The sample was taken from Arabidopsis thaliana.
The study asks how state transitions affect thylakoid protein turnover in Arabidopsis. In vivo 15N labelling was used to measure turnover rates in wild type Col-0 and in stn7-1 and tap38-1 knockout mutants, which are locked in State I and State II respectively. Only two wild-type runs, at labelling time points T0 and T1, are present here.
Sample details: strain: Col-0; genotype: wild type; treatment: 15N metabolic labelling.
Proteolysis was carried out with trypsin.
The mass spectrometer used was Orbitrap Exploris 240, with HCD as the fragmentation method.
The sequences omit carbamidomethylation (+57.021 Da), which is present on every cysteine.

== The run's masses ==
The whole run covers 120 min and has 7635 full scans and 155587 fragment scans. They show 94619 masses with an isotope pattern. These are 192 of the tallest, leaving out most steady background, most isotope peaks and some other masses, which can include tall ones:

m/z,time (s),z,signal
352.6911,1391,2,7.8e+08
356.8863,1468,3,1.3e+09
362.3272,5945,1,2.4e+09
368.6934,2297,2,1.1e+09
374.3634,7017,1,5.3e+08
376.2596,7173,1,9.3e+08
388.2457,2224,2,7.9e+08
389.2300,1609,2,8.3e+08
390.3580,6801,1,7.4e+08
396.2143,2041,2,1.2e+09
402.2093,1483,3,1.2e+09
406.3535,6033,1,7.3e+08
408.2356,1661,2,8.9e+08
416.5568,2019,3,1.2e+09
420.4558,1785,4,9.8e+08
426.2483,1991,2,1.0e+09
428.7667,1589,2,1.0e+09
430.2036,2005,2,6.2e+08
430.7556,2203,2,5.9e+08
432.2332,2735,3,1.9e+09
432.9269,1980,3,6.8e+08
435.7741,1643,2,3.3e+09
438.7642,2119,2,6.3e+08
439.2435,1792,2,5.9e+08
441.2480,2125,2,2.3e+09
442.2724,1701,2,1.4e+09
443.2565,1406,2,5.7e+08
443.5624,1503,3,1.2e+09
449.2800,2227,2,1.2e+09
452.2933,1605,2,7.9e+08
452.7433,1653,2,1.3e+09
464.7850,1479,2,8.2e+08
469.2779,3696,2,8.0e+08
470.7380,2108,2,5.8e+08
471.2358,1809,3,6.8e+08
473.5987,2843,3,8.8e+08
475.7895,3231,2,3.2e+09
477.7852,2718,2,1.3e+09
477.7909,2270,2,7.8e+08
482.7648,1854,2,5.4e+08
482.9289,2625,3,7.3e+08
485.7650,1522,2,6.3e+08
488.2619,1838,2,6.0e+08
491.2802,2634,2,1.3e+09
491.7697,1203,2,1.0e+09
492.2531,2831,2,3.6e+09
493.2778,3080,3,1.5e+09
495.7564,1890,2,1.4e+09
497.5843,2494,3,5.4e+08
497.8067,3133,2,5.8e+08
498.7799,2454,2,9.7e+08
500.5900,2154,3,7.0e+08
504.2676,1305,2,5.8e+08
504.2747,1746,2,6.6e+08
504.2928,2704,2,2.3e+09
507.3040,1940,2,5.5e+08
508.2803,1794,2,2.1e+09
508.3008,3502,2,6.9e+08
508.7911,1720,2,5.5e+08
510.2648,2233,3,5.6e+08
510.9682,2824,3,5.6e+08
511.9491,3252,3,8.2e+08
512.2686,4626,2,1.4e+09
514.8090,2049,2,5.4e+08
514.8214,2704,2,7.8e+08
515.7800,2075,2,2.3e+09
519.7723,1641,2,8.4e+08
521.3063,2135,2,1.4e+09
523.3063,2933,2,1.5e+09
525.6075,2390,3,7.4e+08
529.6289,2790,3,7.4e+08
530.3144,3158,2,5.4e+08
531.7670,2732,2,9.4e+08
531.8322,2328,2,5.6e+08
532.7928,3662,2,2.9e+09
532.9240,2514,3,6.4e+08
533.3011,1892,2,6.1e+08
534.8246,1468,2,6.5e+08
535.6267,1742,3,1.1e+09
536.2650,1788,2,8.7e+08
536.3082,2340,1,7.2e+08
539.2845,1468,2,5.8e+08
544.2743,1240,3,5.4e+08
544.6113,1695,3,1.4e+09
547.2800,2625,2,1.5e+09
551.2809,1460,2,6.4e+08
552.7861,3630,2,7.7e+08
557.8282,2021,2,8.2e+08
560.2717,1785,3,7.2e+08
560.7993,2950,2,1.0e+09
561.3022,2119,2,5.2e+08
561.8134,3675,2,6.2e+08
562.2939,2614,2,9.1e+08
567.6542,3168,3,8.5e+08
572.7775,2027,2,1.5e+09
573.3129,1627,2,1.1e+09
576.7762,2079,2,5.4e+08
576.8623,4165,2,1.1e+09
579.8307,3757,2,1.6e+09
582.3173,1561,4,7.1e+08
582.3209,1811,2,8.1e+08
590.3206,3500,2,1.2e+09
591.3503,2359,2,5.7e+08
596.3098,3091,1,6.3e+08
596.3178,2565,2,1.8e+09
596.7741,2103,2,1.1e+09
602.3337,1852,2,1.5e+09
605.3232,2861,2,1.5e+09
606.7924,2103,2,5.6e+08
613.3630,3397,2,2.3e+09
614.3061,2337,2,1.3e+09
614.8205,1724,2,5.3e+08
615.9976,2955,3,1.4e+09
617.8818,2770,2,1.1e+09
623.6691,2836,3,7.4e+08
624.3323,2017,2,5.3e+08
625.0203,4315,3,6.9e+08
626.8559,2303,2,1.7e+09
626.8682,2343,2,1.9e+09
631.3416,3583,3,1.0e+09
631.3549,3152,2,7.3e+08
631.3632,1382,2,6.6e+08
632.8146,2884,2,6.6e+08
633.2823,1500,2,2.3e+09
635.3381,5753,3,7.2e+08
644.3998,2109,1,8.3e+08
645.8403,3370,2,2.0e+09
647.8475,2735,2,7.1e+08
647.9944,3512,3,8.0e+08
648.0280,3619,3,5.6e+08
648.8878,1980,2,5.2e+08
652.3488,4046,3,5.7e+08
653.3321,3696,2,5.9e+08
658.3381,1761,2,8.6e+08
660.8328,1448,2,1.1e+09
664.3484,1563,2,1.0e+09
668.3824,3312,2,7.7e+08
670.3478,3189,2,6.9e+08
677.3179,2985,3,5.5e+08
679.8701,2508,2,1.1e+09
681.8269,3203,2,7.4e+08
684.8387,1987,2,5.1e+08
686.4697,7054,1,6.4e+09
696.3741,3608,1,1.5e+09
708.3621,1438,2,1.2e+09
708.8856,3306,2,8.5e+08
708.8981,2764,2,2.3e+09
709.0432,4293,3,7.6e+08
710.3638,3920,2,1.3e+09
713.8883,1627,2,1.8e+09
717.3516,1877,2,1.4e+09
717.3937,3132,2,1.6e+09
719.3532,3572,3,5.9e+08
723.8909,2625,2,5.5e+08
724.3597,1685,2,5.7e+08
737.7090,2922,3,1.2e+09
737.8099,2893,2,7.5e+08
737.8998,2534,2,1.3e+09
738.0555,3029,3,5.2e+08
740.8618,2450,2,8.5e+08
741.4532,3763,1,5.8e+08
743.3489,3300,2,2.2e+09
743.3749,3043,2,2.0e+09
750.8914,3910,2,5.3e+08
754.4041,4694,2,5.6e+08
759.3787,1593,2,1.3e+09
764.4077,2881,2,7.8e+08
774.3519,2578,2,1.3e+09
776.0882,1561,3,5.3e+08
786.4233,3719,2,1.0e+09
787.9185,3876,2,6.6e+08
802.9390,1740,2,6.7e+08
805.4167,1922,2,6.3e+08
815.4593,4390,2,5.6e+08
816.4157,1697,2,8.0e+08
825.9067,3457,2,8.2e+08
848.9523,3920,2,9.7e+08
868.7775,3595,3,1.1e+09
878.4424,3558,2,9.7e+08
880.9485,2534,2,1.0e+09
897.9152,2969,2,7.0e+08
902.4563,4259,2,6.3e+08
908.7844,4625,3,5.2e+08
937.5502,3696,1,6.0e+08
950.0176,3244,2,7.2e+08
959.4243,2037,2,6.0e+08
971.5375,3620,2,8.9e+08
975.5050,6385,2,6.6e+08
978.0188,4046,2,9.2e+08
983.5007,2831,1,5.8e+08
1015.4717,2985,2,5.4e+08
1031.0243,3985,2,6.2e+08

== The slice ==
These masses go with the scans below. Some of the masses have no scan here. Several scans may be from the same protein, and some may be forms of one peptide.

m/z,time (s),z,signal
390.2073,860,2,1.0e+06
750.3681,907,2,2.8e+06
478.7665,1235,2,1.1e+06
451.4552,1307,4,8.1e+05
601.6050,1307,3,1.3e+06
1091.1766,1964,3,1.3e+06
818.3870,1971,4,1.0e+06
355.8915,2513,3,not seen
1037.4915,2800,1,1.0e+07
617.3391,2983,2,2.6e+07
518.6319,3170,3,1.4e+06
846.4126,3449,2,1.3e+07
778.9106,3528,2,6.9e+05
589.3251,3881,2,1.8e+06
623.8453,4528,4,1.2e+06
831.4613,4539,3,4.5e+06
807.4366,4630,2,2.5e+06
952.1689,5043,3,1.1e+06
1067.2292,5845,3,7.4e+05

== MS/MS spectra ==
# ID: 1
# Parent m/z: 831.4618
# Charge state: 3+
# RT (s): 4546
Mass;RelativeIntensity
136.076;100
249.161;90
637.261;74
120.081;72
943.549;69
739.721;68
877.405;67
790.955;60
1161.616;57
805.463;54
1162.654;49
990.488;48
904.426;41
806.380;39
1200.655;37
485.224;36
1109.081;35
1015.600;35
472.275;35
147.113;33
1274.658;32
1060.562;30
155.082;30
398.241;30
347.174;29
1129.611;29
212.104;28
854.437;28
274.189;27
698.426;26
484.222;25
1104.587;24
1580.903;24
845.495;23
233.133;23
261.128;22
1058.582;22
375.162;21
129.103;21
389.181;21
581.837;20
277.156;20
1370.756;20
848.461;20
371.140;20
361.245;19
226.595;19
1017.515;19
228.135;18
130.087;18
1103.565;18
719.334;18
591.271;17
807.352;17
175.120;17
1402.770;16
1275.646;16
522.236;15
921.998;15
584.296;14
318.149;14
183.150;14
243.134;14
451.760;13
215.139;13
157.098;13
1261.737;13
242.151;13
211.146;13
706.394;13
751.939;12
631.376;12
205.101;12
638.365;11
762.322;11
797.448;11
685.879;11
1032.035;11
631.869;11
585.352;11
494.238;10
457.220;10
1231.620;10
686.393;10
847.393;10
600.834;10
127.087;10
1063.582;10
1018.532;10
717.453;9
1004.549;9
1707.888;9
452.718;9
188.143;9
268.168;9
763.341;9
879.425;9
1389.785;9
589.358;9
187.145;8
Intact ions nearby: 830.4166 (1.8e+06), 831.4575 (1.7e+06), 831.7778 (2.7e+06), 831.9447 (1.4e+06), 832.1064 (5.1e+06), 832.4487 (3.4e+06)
Identified fragments: 120.081 (immonium F), 175.120 (y1+), 228.135 (int(GAV)), 268.168 (int(AVP)), 274.189 (y2+), 451.760 (b9++), 581.837 (b11++), 591.271 (y5+), 631.376 (b12++), 686.393 (b13-H2O++), 698.426 (int(PIFVQL)), 706.394 (b7+), 719.334 (y6+), 751.939 (b14++), 805.463 (b8+), 806.380 (y7+), 877.405 (y8+), 990.488 (y9+), 1015.600 (b10+), 1103.565 (y10+), 1162.654 (b11+), 1231.620 (y11+), 1261.737 (b12+), 1389.785 (b13+)
ID: VVIEHGAVPIFVQLLASQSDDVR 99%
From: Importin subunit alpha-2 (IMPA2, F4JL11)
Further peaks fit a co-eluting peptide: IYPGGYFDPLGLAADPEKLDTLK (3+, m/z 831.77): 147.113 (y1+), 277.156 (b2+), 361.245 (y3+), 589.358 (y5+), 717.453 (y6+), 943.549 (y8+), 1058.582 (y9+), 1129.611 (y10+), 1200.655 (y11+), 1370.756 (y13+), 1580.903 (y15+)

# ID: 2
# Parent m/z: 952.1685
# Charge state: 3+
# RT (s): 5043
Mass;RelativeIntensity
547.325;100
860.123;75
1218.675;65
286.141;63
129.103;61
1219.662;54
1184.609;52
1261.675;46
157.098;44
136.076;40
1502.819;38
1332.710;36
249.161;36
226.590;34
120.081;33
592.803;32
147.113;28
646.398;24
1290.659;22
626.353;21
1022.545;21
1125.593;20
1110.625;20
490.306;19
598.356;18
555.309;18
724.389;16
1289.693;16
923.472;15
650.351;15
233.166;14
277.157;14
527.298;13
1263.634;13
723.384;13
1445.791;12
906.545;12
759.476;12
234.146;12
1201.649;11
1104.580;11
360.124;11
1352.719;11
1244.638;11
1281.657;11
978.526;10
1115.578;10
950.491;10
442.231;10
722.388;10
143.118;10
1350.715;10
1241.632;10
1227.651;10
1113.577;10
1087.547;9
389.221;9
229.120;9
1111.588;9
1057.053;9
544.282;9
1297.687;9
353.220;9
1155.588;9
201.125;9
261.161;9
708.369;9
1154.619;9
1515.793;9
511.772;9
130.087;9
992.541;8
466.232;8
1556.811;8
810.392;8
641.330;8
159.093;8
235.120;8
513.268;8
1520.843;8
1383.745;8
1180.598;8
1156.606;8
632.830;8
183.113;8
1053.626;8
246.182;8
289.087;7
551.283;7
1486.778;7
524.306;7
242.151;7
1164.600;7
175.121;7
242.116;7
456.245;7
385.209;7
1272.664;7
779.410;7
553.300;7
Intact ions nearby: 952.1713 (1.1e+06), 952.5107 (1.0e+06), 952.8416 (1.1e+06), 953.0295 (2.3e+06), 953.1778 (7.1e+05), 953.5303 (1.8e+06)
Identified fragments: 129.103 (y1-H2O+), 130.087 (y1-NH3+), 136.076 (immonium Y), 147.113 (y1+), 159.093 (y3-H2O++), 234.146 (y2+), 249.161 (a2+), 277.157 (b2+), 466.232 (y4+), 544.282 (y9++), 592.803 (y10++), 708.369 (y6+), 810.392 (b7-NH3+), 860.123 (y23+++), 950.491 (y8+), 1087.547 (y9+), 1184.609 (y10+), 1281.657 (b11-NH3+), 1297.687 (y11+), 1556.811 (y14+)
ID: YLPPDLQVCLVSATLPHEILEMTSK 60% / YLPPDIQVCLVSATLPHEILEMTSK 30%
I/L variants: identical fragment masses.
From: Eukaryotic initiation factor 4A-III homolog (EIF4A3, Q94A52)

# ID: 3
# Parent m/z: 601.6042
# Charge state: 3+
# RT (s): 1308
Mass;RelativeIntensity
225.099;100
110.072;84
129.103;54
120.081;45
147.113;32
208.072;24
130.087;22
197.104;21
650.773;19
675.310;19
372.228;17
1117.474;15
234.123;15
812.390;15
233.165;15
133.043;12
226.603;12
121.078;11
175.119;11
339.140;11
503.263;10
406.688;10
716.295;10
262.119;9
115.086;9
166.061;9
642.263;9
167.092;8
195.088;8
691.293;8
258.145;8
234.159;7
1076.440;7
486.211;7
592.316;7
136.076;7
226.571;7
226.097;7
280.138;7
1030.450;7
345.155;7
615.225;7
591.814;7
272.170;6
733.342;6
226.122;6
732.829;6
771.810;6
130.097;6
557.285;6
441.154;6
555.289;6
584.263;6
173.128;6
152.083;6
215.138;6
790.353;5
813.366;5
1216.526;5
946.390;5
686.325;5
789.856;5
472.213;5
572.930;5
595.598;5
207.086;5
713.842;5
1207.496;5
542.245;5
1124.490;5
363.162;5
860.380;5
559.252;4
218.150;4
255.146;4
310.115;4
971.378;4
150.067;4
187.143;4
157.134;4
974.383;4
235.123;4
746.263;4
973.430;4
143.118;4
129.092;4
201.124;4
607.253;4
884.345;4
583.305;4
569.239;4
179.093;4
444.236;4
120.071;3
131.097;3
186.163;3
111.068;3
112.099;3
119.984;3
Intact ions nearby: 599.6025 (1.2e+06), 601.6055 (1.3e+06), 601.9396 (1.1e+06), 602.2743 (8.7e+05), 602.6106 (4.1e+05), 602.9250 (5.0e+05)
Identified fragments: 110.072 (immonium H), 120.081 (immonium F), 129.103 (y1-H2O+), 130.087 (y1-NH3+), 147.113 (y1+), 167.092 (int(HG-CO)), 173.128 (int(TV-CO)), 195.088 (int(HG)), 197.104 (a2+), 201.124 (int(TV)), 207.086 (b2-H2O+), 225.099 (b2+), 234.123 (int(NF-CO)), 258.145 (y2-NH3+), 262.119 (int(NF)), 310.115 (int(HGD)), 339.140 (b3+), 372.228 (y3+), 406.688 (y7++), 441.154 (int(MHGD)), 472.213 (y8++), 486.211 (b4+), 503.263 (y4+), 559.252 (y10++), 569.239 (b5-H2O+), 584.263 (b11-H2O++), 595.598 (precursor-H2O+++), 642.263 (b12-NH3++), 650.773 (b12++), 675.310 (y6+), 686.325 (b6+), 716.295 (b13++), 732.829 (y13++), 789.856 (y14++), 790.353 (y14++ isotope), 860.380 (b8+), 973.430 (b9-H2O+), 1030.450 (y9+), 1117.474 (y10+), 1216.526 (y11+)
ID: SHNFTVSSMHGDMPQK 99%
From: Eukaryotic initiation factor 4A-III homolog (EIF4A3, Q94A52)

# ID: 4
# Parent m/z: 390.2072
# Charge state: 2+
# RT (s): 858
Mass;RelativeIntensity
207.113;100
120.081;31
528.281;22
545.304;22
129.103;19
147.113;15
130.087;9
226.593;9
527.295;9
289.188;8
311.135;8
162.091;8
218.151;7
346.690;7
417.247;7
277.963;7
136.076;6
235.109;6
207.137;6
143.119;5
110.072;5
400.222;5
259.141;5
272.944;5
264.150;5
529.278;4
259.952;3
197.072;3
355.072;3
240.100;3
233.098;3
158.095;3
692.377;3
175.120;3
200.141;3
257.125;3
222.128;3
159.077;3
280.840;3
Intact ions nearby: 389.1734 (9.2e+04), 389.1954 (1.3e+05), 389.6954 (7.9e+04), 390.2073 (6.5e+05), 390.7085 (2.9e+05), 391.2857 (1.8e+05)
Identified fragments: 120.081 (immonium F), 129.103 (y1-H2O+), 130.087 (y1-NH3+), 147.113 (y1+), 200.141 (y2-H2O+), 207.113 (a2+), 218.151 (y2+), 235.109 (b2+), 257.125 (int(QQ)), 289.188 (y3+), 346.690 (y6++), 400.222 (y4-NH3+), 417.247 (y4+), 528.281 (y5-NH3+), 545.304 (y5+), 692.377 (y6+)
ID: SFQQAAK 99%
From: Sec-independent protein translocase protein TATA, chloroplastic (TATA, Q9LKU2)

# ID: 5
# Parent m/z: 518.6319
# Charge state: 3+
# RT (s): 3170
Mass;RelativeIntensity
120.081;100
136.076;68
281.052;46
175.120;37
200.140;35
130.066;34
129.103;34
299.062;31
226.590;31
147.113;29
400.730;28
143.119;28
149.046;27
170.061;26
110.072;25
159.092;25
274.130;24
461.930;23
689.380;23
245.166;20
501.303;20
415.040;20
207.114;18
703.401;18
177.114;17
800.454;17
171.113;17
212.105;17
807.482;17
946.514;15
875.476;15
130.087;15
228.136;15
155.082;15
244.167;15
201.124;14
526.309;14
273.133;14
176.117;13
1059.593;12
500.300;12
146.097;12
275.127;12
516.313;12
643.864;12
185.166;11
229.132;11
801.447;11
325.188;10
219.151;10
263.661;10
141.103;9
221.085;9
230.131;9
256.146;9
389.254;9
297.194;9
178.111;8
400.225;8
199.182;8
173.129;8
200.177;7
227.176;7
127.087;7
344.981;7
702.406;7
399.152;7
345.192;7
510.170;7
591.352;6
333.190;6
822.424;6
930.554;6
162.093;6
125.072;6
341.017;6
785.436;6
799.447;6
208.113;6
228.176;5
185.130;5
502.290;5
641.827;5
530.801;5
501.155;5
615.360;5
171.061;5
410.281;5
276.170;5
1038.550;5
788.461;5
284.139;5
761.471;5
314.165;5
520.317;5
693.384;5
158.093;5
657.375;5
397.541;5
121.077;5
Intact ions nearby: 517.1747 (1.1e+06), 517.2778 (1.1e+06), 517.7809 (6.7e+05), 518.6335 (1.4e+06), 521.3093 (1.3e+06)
Identified fragments: 110.072 (immonium H), 136.076 (immonium Y), 143.119 (a2+), 158.093 (y1-NH3+), 171.113 (b2+), 175.120 (y1+), 212.105 (int(PGG)), 228.136 (int(GGL)), 263.661 (y4++), 276.170 (y2+), 297.194 (a4+), 325.188 (b4+), 345.192 (y5++), 389.254 (y3+), 461.930 (y13+++), 526.309 (y4+), 615.360 (y11++), 643.864 (y12++), 689.380 (y5+), 875.476 (y7+), 946.514 (y8+), 1059.593 (y9+)
ID: VAPGGLLASVYHLTR 99%
From: NAD(P)H-quinone oxidoreductase subunit J, chloroplastic (ndhJ, P56754)

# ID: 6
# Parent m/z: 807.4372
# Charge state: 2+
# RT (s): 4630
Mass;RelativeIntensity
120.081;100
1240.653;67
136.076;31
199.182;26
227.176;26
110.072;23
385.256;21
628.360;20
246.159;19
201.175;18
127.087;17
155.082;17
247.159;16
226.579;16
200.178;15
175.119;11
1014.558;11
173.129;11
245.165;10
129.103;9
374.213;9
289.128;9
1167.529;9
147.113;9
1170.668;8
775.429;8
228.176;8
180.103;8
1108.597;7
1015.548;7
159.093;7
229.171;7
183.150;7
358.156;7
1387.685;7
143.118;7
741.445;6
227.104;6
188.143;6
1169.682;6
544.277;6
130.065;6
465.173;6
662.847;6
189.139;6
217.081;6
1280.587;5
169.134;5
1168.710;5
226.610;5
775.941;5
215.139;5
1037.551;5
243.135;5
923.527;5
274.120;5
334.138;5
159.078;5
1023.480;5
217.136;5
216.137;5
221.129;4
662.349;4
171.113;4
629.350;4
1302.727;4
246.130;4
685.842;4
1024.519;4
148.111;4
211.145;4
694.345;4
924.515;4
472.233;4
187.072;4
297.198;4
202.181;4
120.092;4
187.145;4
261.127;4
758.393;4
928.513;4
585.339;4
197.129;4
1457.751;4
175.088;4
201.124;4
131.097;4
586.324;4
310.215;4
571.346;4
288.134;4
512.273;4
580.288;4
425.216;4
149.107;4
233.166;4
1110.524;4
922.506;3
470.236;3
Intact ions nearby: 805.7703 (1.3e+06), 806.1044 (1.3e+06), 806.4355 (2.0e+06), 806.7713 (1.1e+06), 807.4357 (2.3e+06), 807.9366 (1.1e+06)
Identified fragments: 159.093 (immonium W), 175.119 (y1+), 199.182 (a2+), 227.176 (b2+), 310.215 (b3-CH4SO+), 374.213 (b3+), 385.256 (y3+), 628.360 (y5+), 662.349 (y11-CH4SO++), 662.847 (y11-CH4SO++ isotope), 685.842 (y11-NH3++), 694.345 (y11++), 741.445 (y6+), 775.429 (precursor-CH4SO++), 922.506 (b8-CH4SO+), 1014.558 (y8+), 1240.653 (y10+), 1387.685 (y11+)
ID: ILM[Oxidation]PESWIGWPLR 99%
From: NAD(P)H-quinone oxidoreductase subunit J, chloroplastic (ndhJ, P56754)

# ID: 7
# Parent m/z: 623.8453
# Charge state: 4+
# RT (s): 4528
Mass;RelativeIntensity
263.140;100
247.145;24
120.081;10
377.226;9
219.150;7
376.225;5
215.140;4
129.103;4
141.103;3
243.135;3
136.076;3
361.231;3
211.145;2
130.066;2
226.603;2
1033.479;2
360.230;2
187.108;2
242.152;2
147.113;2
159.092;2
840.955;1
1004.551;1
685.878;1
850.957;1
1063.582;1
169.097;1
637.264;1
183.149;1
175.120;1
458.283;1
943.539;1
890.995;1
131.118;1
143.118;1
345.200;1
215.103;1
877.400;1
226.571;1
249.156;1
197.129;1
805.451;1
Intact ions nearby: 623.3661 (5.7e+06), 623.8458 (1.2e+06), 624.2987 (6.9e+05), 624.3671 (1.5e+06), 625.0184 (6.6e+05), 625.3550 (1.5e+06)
Same neutral mass as scan 1, at another charge and at about the same time. The peaks in common include that scan's b8+, y1+ and y8+.
Identified fragments: 120.081 (immonium F), 175.120 (y1+), 805.451 (b8+), 877.400 (y8+)
ID: VVIEHGAVPIFVQLLASQSDDVR 60% / LELQEVVDFLKNPDKYTALGAK selected as M+1 10%
Another sequence also explains some of the peaks.
From: Importin subunit alpha-2 (IMPA2, F4JL11), if the peptide is right

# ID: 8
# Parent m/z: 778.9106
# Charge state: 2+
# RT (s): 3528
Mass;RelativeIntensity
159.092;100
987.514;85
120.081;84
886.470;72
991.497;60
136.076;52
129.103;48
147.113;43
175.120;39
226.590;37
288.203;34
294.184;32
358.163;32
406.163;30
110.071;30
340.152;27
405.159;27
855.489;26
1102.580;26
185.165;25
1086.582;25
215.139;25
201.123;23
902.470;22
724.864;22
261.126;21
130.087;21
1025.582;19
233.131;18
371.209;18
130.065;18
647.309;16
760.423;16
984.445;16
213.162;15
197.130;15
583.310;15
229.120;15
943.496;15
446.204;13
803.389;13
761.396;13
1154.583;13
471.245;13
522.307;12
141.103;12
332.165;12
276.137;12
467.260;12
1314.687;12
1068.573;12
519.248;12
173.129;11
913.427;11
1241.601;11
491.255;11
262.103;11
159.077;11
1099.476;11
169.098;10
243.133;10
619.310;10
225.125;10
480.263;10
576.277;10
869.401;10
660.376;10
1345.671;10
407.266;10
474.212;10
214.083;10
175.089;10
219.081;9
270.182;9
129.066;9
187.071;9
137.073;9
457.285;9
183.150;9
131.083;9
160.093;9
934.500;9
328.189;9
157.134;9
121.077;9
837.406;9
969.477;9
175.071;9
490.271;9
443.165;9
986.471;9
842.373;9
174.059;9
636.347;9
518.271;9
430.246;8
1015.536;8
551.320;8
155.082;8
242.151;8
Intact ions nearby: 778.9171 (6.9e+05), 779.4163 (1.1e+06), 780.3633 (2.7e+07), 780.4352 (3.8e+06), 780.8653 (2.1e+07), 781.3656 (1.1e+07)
Identified fragments: 175.120 (y1+), 215.139 (a2+), 225.125 (b2-H2O+), 243.133 (b2+), 288.203 (y2+), 328.189 (int(DLV)), 340.152 (b3-H2O+), 358.163 (b3+), 471.245 (b4+), 490.271 (y4+), 660.376 (y6+), 886.470 (y8+), 987.514 (y9+), 1068.573 (y10-H2O+), 1086.582 (y10+), 1154.583 (b11+), 1314.687 (y12+)
ID: EIDLVTPEAVSDLR 99%
From: Exocyst subunit Exo70 family protein (AT9943_LOCUS3864, A0A7G2E4G3)
Further peaks fit a co-eluting peptide: VLGWSIVDNEAGGLK (2+, m/z 779.42): 147.113 (y1+), 213.162 (b2+), 270.182 (b3+), 803.389 (y8+), 1102.580 (y11+), 1345.671 (y13+)

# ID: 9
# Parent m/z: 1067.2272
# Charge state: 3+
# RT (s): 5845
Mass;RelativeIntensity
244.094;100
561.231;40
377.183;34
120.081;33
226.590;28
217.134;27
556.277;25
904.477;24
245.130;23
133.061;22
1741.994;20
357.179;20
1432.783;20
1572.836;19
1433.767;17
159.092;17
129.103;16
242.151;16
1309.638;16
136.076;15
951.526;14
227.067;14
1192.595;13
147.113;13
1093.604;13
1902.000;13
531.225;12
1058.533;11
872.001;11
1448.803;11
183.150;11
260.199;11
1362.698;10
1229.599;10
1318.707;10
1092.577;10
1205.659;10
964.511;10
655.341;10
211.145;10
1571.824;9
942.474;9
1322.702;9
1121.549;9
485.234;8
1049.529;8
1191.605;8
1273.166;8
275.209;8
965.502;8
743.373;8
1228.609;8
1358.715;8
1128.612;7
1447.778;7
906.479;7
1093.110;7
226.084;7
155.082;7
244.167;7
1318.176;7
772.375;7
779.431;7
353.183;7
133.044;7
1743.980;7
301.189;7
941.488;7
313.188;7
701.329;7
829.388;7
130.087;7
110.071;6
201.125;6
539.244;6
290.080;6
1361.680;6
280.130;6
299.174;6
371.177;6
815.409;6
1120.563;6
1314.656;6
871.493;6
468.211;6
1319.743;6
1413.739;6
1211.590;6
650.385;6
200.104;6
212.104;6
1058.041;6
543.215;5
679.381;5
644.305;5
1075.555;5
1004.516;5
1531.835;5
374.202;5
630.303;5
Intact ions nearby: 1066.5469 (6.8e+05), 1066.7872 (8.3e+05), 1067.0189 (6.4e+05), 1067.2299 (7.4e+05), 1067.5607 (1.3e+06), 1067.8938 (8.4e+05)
Identified fragments: 120.081 (immonium F), 129.103 (y1-H2O+), 130.087 (y1-NH3+), 133.044 (immonium C(cam)), 147.113 (y1+), 226.084 (b2-H2O+), 227.067 (b2-NH3+), 242.151 (int(AGL)), 244.094 (b2+), 275.209 (y2+), 299.174 (int(QAV)), 313.188 (int(IQA)), 357.179 (b3+), 371.177 (int(ICP)), 468.211 (b4-NH3+), 485.234 (b4+), 539.244 (b5-NH3+), 556.277 (b5+), 650.385 (y5+), 655.341 (b6+), 779.431 (y6+), 871.493 (y15++), 872.001 (y15++ isotope), 951.526 (y16++), 964.511 (y8+), 1075.555 (y9-NH3+), 1092.577 (y9+), 1093.110 (y19++), 1093.604 (y19++ isotope), 1128.612 (y20++), 1205.659 (y10+), 1273.166 (y22++), 1322.702 (y23++), 1413.739 (y25-NH3++), 1432.783 (y12+), 1531.835 (y13+), 1741.994 (y15+), 1902.000 (y16+)
ID: DQIQAVCEAGLICPLVNLLQNAEFDIKK 99%
From: Importin subunit alpha-2 (IMPA2, F4JL11)

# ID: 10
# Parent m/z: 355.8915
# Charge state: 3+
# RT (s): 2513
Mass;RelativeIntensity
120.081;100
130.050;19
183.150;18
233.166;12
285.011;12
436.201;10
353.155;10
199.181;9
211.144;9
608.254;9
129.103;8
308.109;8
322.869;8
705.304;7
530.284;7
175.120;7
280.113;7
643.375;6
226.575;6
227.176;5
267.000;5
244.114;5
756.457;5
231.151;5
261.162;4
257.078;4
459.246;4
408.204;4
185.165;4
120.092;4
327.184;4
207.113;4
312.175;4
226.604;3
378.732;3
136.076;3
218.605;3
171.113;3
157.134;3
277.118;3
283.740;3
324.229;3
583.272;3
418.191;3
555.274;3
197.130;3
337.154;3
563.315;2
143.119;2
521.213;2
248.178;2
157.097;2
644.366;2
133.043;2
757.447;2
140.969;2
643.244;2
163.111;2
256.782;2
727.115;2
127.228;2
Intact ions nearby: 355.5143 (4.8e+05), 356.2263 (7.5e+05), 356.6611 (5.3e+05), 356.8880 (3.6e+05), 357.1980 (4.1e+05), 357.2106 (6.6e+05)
Identified fragments: 120.081 (immonium F), 175.120 (y1+), 197.130 (b2+), 312.175 (y2+), 322.869 (y8+++), 324.229 (int(PIL)), 378.732 (y6++), 459.246 (y3+), 530.284 (y4+), 643.375 (y5+), 756.457 (y6+)
ID: VPILIAFHR 99%
From: Squalene synthase 1 (SQS1, P53799) (or a close relative)

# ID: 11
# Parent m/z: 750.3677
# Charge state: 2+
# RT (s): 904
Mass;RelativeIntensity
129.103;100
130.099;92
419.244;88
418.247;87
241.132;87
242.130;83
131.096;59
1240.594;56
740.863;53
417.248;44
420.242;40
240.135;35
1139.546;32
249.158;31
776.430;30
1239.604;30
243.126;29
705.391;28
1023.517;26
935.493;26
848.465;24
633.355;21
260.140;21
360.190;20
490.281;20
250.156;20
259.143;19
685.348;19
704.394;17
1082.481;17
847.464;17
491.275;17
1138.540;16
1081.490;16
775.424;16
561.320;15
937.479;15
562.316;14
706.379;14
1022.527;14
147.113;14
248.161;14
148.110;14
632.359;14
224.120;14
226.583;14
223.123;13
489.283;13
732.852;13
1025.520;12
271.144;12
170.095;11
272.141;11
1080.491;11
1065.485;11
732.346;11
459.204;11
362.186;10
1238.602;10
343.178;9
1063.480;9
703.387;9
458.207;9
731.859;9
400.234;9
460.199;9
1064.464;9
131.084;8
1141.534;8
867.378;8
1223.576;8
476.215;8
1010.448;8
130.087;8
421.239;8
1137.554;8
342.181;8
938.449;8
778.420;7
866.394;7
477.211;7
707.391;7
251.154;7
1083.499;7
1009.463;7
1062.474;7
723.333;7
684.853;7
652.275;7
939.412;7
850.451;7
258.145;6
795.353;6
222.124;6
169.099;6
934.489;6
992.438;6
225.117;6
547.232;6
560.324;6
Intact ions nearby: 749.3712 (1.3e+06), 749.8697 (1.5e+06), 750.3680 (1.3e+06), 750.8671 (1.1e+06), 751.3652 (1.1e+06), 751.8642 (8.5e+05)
Identified fragments: 362.186 (y3+), 490.281 (y4+), 561.320 (y5+), 632.359 (y6+), 703.387 (y7+), 939.412 (b10+), 992.438 (b11-H2O+), 1010.448 (b11+), 1138.540 (b12+)
ID: DSSVSYASAAAKLET 25%
From: AmmeMemoRadiSam system protein B (At2g25280, Q9SIR5), if the peptide is right

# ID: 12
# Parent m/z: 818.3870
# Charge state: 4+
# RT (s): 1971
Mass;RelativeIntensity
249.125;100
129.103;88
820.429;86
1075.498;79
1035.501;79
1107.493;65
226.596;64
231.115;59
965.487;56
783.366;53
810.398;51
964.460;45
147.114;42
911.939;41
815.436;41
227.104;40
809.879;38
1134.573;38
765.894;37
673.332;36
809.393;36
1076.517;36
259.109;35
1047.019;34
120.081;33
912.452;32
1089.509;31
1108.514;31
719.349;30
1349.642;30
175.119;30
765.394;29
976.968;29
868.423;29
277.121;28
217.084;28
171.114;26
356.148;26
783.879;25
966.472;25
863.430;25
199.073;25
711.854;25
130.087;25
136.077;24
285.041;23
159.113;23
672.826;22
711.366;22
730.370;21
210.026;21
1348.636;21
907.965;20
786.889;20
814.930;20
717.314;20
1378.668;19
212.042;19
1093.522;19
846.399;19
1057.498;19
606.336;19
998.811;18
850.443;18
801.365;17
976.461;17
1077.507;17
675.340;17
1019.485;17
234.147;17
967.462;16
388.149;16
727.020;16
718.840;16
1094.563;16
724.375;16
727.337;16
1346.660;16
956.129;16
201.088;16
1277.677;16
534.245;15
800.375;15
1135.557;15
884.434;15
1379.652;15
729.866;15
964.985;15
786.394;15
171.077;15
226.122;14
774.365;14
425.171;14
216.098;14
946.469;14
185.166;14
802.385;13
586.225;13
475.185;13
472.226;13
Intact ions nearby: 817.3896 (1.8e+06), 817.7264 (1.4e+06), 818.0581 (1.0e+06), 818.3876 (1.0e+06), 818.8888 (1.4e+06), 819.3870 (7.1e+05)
Identified fragments: 120.081 (immonium F), 129.103 (y1-H2O+), 130.087 (y1-NH3+), 147.114 (y1+), 249.125 (a2+), 259.109 (b2-H2O+), 277.121 (b2+), 356.148 (int(EPE)), 388.149 (b3-H2O+), 475.185 (b4-H2O+), 534.245 (y4+), 675.340 (y12++), 717.314 (b6-H2O+), 718.840 (y13++), 774.365 (y14-H2O++), 783.366 (y14++), 809.879 (y15-H2O++), 846.399 (b7-NH3+), 863.430 (b7+), 868.423 (y16++), 911.939 (y17++), 946.469 (b8-H2O+), 956.129 (b26+++), 964.460 (b8+), 967.462 (y18-H2O++), 976.461 (y18++), 976.968 (y18++ isotope), 998.811 (y27+++), 1035.501 (y9+), 1075.498 (b9-H2O+), 1089.509 (y20++), 1093.522 (b9+), 1134.573 (y10+), 1349.642 (y12+)
ID: EFESELKTEPEESVAESSQVATSNKEEEK 99%
From: Sec-independent protein translocase protein TATA, chloroplastic (TATA, Q9LKU2)

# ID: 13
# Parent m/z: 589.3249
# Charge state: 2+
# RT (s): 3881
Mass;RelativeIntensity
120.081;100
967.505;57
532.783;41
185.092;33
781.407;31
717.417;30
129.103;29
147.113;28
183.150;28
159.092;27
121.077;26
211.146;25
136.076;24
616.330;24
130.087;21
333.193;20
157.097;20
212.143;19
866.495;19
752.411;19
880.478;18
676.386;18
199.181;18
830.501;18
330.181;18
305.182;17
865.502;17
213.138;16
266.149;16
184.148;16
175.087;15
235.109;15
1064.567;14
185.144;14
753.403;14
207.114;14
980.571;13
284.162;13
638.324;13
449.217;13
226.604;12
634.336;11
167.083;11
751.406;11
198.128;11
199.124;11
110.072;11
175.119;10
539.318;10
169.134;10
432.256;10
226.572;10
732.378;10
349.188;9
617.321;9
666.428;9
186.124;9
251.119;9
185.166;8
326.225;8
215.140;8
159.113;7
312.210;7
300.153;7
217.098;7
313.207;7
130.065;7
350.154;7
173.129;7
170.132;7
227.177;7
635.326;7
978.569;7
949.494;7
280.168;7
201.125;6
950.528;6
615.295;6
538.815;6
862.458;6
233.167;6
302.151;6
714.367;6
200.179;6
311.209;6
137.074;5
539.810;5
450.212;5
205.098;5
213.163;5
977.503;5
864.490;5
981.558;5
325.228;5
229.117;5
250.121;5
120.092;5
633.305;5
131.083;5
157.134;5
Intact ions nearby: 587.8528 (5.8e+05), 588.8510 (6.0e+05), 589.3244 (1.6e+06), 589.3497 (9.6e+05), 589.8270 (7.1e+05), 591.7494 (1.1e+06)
Identified fragments: 120.081 (immonium F), 129.103 (y1-H2O+), 130.087 (y1-NH3+), 147.113 (y1+), 159.092 (immonium W), 183.150 (a2+), 211.146 (b2+), 266.149 (int(PSV-H2O)), 280.168 (b3-H2O+), 284.162 (int(PSV)), 333.193 (y2+), 432.256 (y3+), 449.217 (int(VFW[Oxidation])), 532.783 (y8++), 616.330 (y4-H2O+), 633.305 (int(PSVFW[Oxidation])), 634.336 (y4+), 732.378 (int(PSVFW[Oxidation]V)), 781.407 (y5+), 880.478 (y6+), 949.494 (y7-H2O+), 967.505 (y7+), 1064.567 (y8+)
ID: IPSVFW[Oxidation]VWK 70%
From: NAD(P)H-quinone oxidoreductase subunit J, chloroplastic (ndhJ, P56754), if the peptide is right

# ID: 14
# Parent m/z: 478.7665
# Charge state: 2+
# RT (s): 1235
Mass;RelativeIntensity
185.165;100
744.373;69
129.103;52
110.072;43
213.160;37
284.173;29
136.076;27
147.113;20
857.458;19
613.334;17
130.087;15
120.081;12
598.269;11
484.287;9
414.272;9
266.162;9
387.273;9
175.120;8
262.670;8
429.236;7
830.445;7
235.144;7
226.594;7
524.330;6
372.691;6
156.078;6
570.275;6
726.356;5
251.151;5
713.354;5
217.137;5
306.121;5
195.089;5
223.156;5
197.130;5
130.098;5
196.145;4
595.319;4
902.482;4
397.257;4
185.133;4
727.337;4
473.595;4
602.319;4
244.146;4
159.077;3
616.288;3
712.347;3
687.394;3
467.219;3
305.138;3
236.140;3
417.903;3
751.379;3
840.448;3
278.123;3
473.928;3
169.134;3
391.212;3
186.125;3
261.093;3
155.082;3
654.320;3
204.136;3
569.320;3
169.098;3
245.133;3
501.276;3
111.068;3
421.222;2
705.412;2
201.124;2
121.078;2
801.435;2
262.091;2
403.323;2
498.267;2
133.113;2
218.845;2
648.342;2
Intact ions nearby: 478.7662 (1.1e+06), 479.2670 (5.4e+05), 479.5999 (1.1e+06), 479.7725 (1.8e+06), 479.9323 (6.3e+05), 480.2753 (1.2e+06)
Identified fragments: 110.072 (immonium H), 129.103 (y1-H2O+), 130.087 (y1-NH3+), 147.113 (y1+), 185.165 (a2+), 201.124 (int(SI)), 213.160 (b2+), 217.137 (int(LM-CO)), 223.156 (int(IH-CO)), 245.133 (int(LM)), 251.151 (int(IH)), 261.093 (int(ME)), 266.162 (y2-H2O+), 284.173 (y2+), 372.691 (y6++), 397.257 (y3+), 429.236 (y7++), 484.287 (y4+), 595.319 (y5-H2O+), 613.334 (y5+), 726.356 (y6-H2O+), 744.373 (y6+), 857.458 (y7+)
ID: VLMESIHK 99%
From: Large ribosomal subunit protein eL19x (RPL19A, Q9SRX2) (or a close relative)

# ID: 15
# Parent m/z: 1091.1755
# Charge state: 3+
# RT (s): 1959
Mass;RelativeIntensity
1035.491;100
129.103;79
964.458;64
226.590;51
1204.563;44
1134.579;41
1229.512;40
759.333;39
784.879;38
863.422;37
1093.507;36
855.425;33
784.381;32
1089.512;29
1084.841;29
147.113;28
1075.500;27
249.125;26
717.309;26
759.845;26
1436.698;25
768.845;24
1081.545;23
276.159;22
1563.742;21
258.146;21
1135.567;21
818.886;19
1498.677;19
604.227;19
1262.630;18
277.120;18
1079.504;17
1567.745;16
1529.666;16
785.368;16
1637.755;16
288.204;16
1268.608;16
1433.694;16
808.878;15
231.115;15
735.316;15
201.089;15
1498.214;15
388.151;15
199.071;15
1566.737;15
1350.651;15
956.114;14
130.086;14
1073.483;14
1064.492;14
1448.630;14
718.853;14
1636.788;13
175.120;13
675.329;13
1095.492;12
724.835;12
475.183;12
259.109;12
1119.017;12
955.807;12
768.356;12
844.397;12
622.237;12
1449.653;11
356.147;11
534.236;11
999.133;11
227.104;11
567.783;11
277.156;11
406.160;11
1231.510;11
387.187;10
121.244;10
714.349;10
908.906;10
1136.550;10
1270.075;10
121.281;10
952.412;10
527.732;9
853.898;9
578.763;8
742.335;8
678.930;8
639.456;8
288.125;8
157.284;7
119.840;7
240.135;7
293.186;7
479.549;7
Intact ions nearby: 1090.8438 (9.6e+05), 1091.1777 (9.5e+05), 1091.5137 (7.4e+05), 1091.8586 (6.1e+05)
Identified fragments: 129.103 (y1-H2O+), 130.086 (y1-NH3+), 147.113 (y1+), 201.089 (int(AE)), 227.104 (int(EP)), 249.125 (a2+), 258.146 (y2-H2O+), 259.109 (b2-H2O+), 276.159 (y2+), 277.120 (b2+), 356.147 (int(EPE)), 387.187 (y3-H2O+), 388.151 (b3-H2O+), 406.160 (b3+), 475.183 (b4-H2O+), 534.236 (y4+), 567.783 (y10++), 604.227 (b5-H2O+), 622.237 (b5+), 675.329 (y12++), 717.309 (b6-H2O+), 718.853 (y13++), 724.835 (b12++), 735.316 (b6+), 759.333 (b13-H2O++), 759.845 (b13-NH3++), 768.356 (b13++), 808.878 (b14-H2O++), 818.886 (y15++), 844.397 (b15-H2O++), 863.422 (b7+), 908.906 (b16-H2O++), 952.412 (b17-H2O++), 964.458 (b8+), 1035.491 (y9+), 1075.500 (b9-H2O+), 1084.841 (precursor-H2O+++), 1089.512 (y20++), 1093.507 (b9+), 1134.579 (y10+), 1204.563 (b22++), 1262.630 (y11+), 1268.608 (y23++), 1433.694 (b26++), 1436.698 (y13+), 1448.630 (b12+), 1498.214 (b27++), 1636.788 (y15+)
ID: EFESELKTEPEESVAESSQVATSNKEEEK selected as M+1 99%
From: Sec-independent protein translocase protein TATA, chloroplastic (TATA, Q9LKU2)

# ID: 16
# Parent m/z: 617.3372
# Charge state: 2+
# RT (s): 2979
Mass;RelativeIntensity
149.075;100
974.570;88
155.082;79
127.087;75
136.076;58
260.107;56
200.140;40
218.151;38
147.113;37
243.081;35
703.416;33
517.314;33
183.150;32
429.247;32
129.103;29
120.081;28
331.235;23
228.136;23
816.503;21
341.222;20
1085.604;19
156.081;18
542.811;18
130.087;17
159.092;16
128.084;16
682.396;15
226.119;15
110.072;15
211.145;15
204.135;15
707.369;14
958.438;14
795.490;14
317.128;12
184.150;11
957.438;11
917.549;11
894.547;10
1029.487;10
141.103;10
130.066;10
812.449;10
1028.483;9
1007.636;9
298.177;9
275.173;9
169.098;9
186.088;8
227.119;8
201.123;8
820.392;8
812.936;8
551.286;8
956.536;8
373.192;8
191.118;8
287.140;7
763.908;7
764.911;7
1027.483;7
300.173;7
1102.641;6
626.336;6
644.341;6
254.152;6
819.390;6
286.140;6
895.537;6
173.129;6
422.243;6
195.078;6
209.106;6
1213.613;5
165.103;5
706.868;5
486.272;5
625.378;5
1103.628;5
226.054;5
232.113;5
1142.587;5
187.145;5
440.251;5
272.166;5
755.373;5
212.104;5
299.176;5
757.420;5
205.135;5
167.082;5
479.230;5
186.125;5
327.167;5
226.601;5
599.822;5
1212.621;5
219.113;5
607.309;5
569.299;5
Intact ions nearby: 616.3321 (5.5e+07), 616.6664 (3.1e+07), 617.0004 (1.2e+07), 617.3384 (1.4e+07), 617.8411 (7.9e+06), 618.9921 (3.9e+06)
Identified fragments: 129.103 (y1-H2O+), 130.087 (y1-NH3+), 147.113 (y1+), 159.092 (immonium W), 200.140 (y2-H2O+), 201.123 (y2-NH3+), 218.151 (y2+), 232.113 (a2+), 243.081 (b2-NH3+), 260.107 (b2+), 317.128 (b3+), 331.235 (y3+), 486.272 (int(LSVW)), 517.314 (y4+), 542.811 (y10-H2O++), 703.416 (y6+), 816.503 (y7+), 917.549 (y8+), 974.570 (y9+), 1085.604 (y10-NH3+)
ID: MQGTLSVWLAK 99%
From: NAD(P)H-quinone oxidoreductase subunit J, chloroplastic (ndhJ, P56754)
Further peaks fit a co-eluting peptide: NILVIGPVPGQK (2+, m/z 617.88): 228.136 (b2+), 275.173 (y2+), 341.222 (b3+), 429.247 (y4+), 682.396 (y7+), 894.547 (y9+)

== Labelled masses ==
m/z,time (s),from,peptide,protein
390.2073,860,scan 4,SFQQAAK,TATA
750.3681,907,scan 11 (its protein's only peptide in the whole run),DSSVSYASAAAKLET (only a guess),"AmmeMemoRadiSam system protein B (Q9SIR5), if the peptide is right (rests on one peptide)"
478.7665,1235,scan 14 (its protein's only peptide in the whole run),VLMESIHK,RPL19A (or a close relative) (rests on one peptide)
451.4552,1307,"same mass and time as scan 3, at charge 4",SHNFTVSSMHGDMPQK,EIF4A3
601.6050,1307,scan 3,SHNFTVSSMHGDMPQK,EIF4A3
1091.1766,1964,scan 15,EFESELKTEPEESVAESSQVATSNKEEEK selected as M+1,TATA
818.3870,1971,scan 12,EFESELKTEPEESVAESSQVATSNKEEEK,TATA
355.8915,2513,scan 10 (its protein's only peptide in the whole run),VPILIAFHR,SQS1 (or a close relative) (rests on one peptide)
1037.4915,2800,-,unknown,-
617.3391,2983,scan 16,MQGTLSVWLAK,ndhJ
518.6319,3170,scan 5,VAPGGLLASVYHLTR,ndhJ
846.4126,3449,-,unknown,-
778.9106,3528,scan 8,EIDLVTPEAVSDLR,Exocyst subunit Exo70 family protein (A0A7G2E4G3)
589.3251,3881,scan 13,IPSVFW[Oxidation]VWK (uncertain),"ndhJ, if the peptide is right"
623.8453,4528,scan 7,VVIEHGAVPIFVQLLASQSDDVR (uncertain),"IMPA2, if the peptide is right"
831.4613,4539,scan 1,VVIEHGAVPIFVQLLASQSDDVR,IMPA2
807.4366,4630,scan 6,ILM[Oxidation]PESWIGWPLR,ndhJ
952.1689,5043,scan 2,YLPPDLQVCLVSATLPHEILEMTSK (I or L uncertain),EIF4A3
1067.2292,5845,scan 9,DQIQAVCEAGLICPLVNLLQNAEFDIKK,IMPA2

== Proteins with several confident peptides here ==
- Scans 1 and 9: 2 peptides of Importin subunit alpha-2 (IMPA2, F4JL11). These scans cover residues 158-180 and 365-392 of its 535 residues. Scan 7 may belong here too.
- Scans 2 and 3: 2 peptides of Eukaryotic initiation factor 4A-III homolog (EIF4A3, Q94A52). These scans cover residues 204-228 and 296-311 of its 408 residues.
- Scans 4, 12 and 15: 2 peptides of Sec-independent protein translocase protein TATA, chloroplastic (TATA, Q9LKU2). These scans cover residues 100-135 of its 147 residues.
- Scans 5, 6 and 16: 3 peptides of NAD(P)H-quinone oxidoreductase subunit J, chloroplastic (ndhJ, P56754). These scans cover residues 1-11, 59-73 and 131-143 of its 158 residues. Scan 13 may belong here too.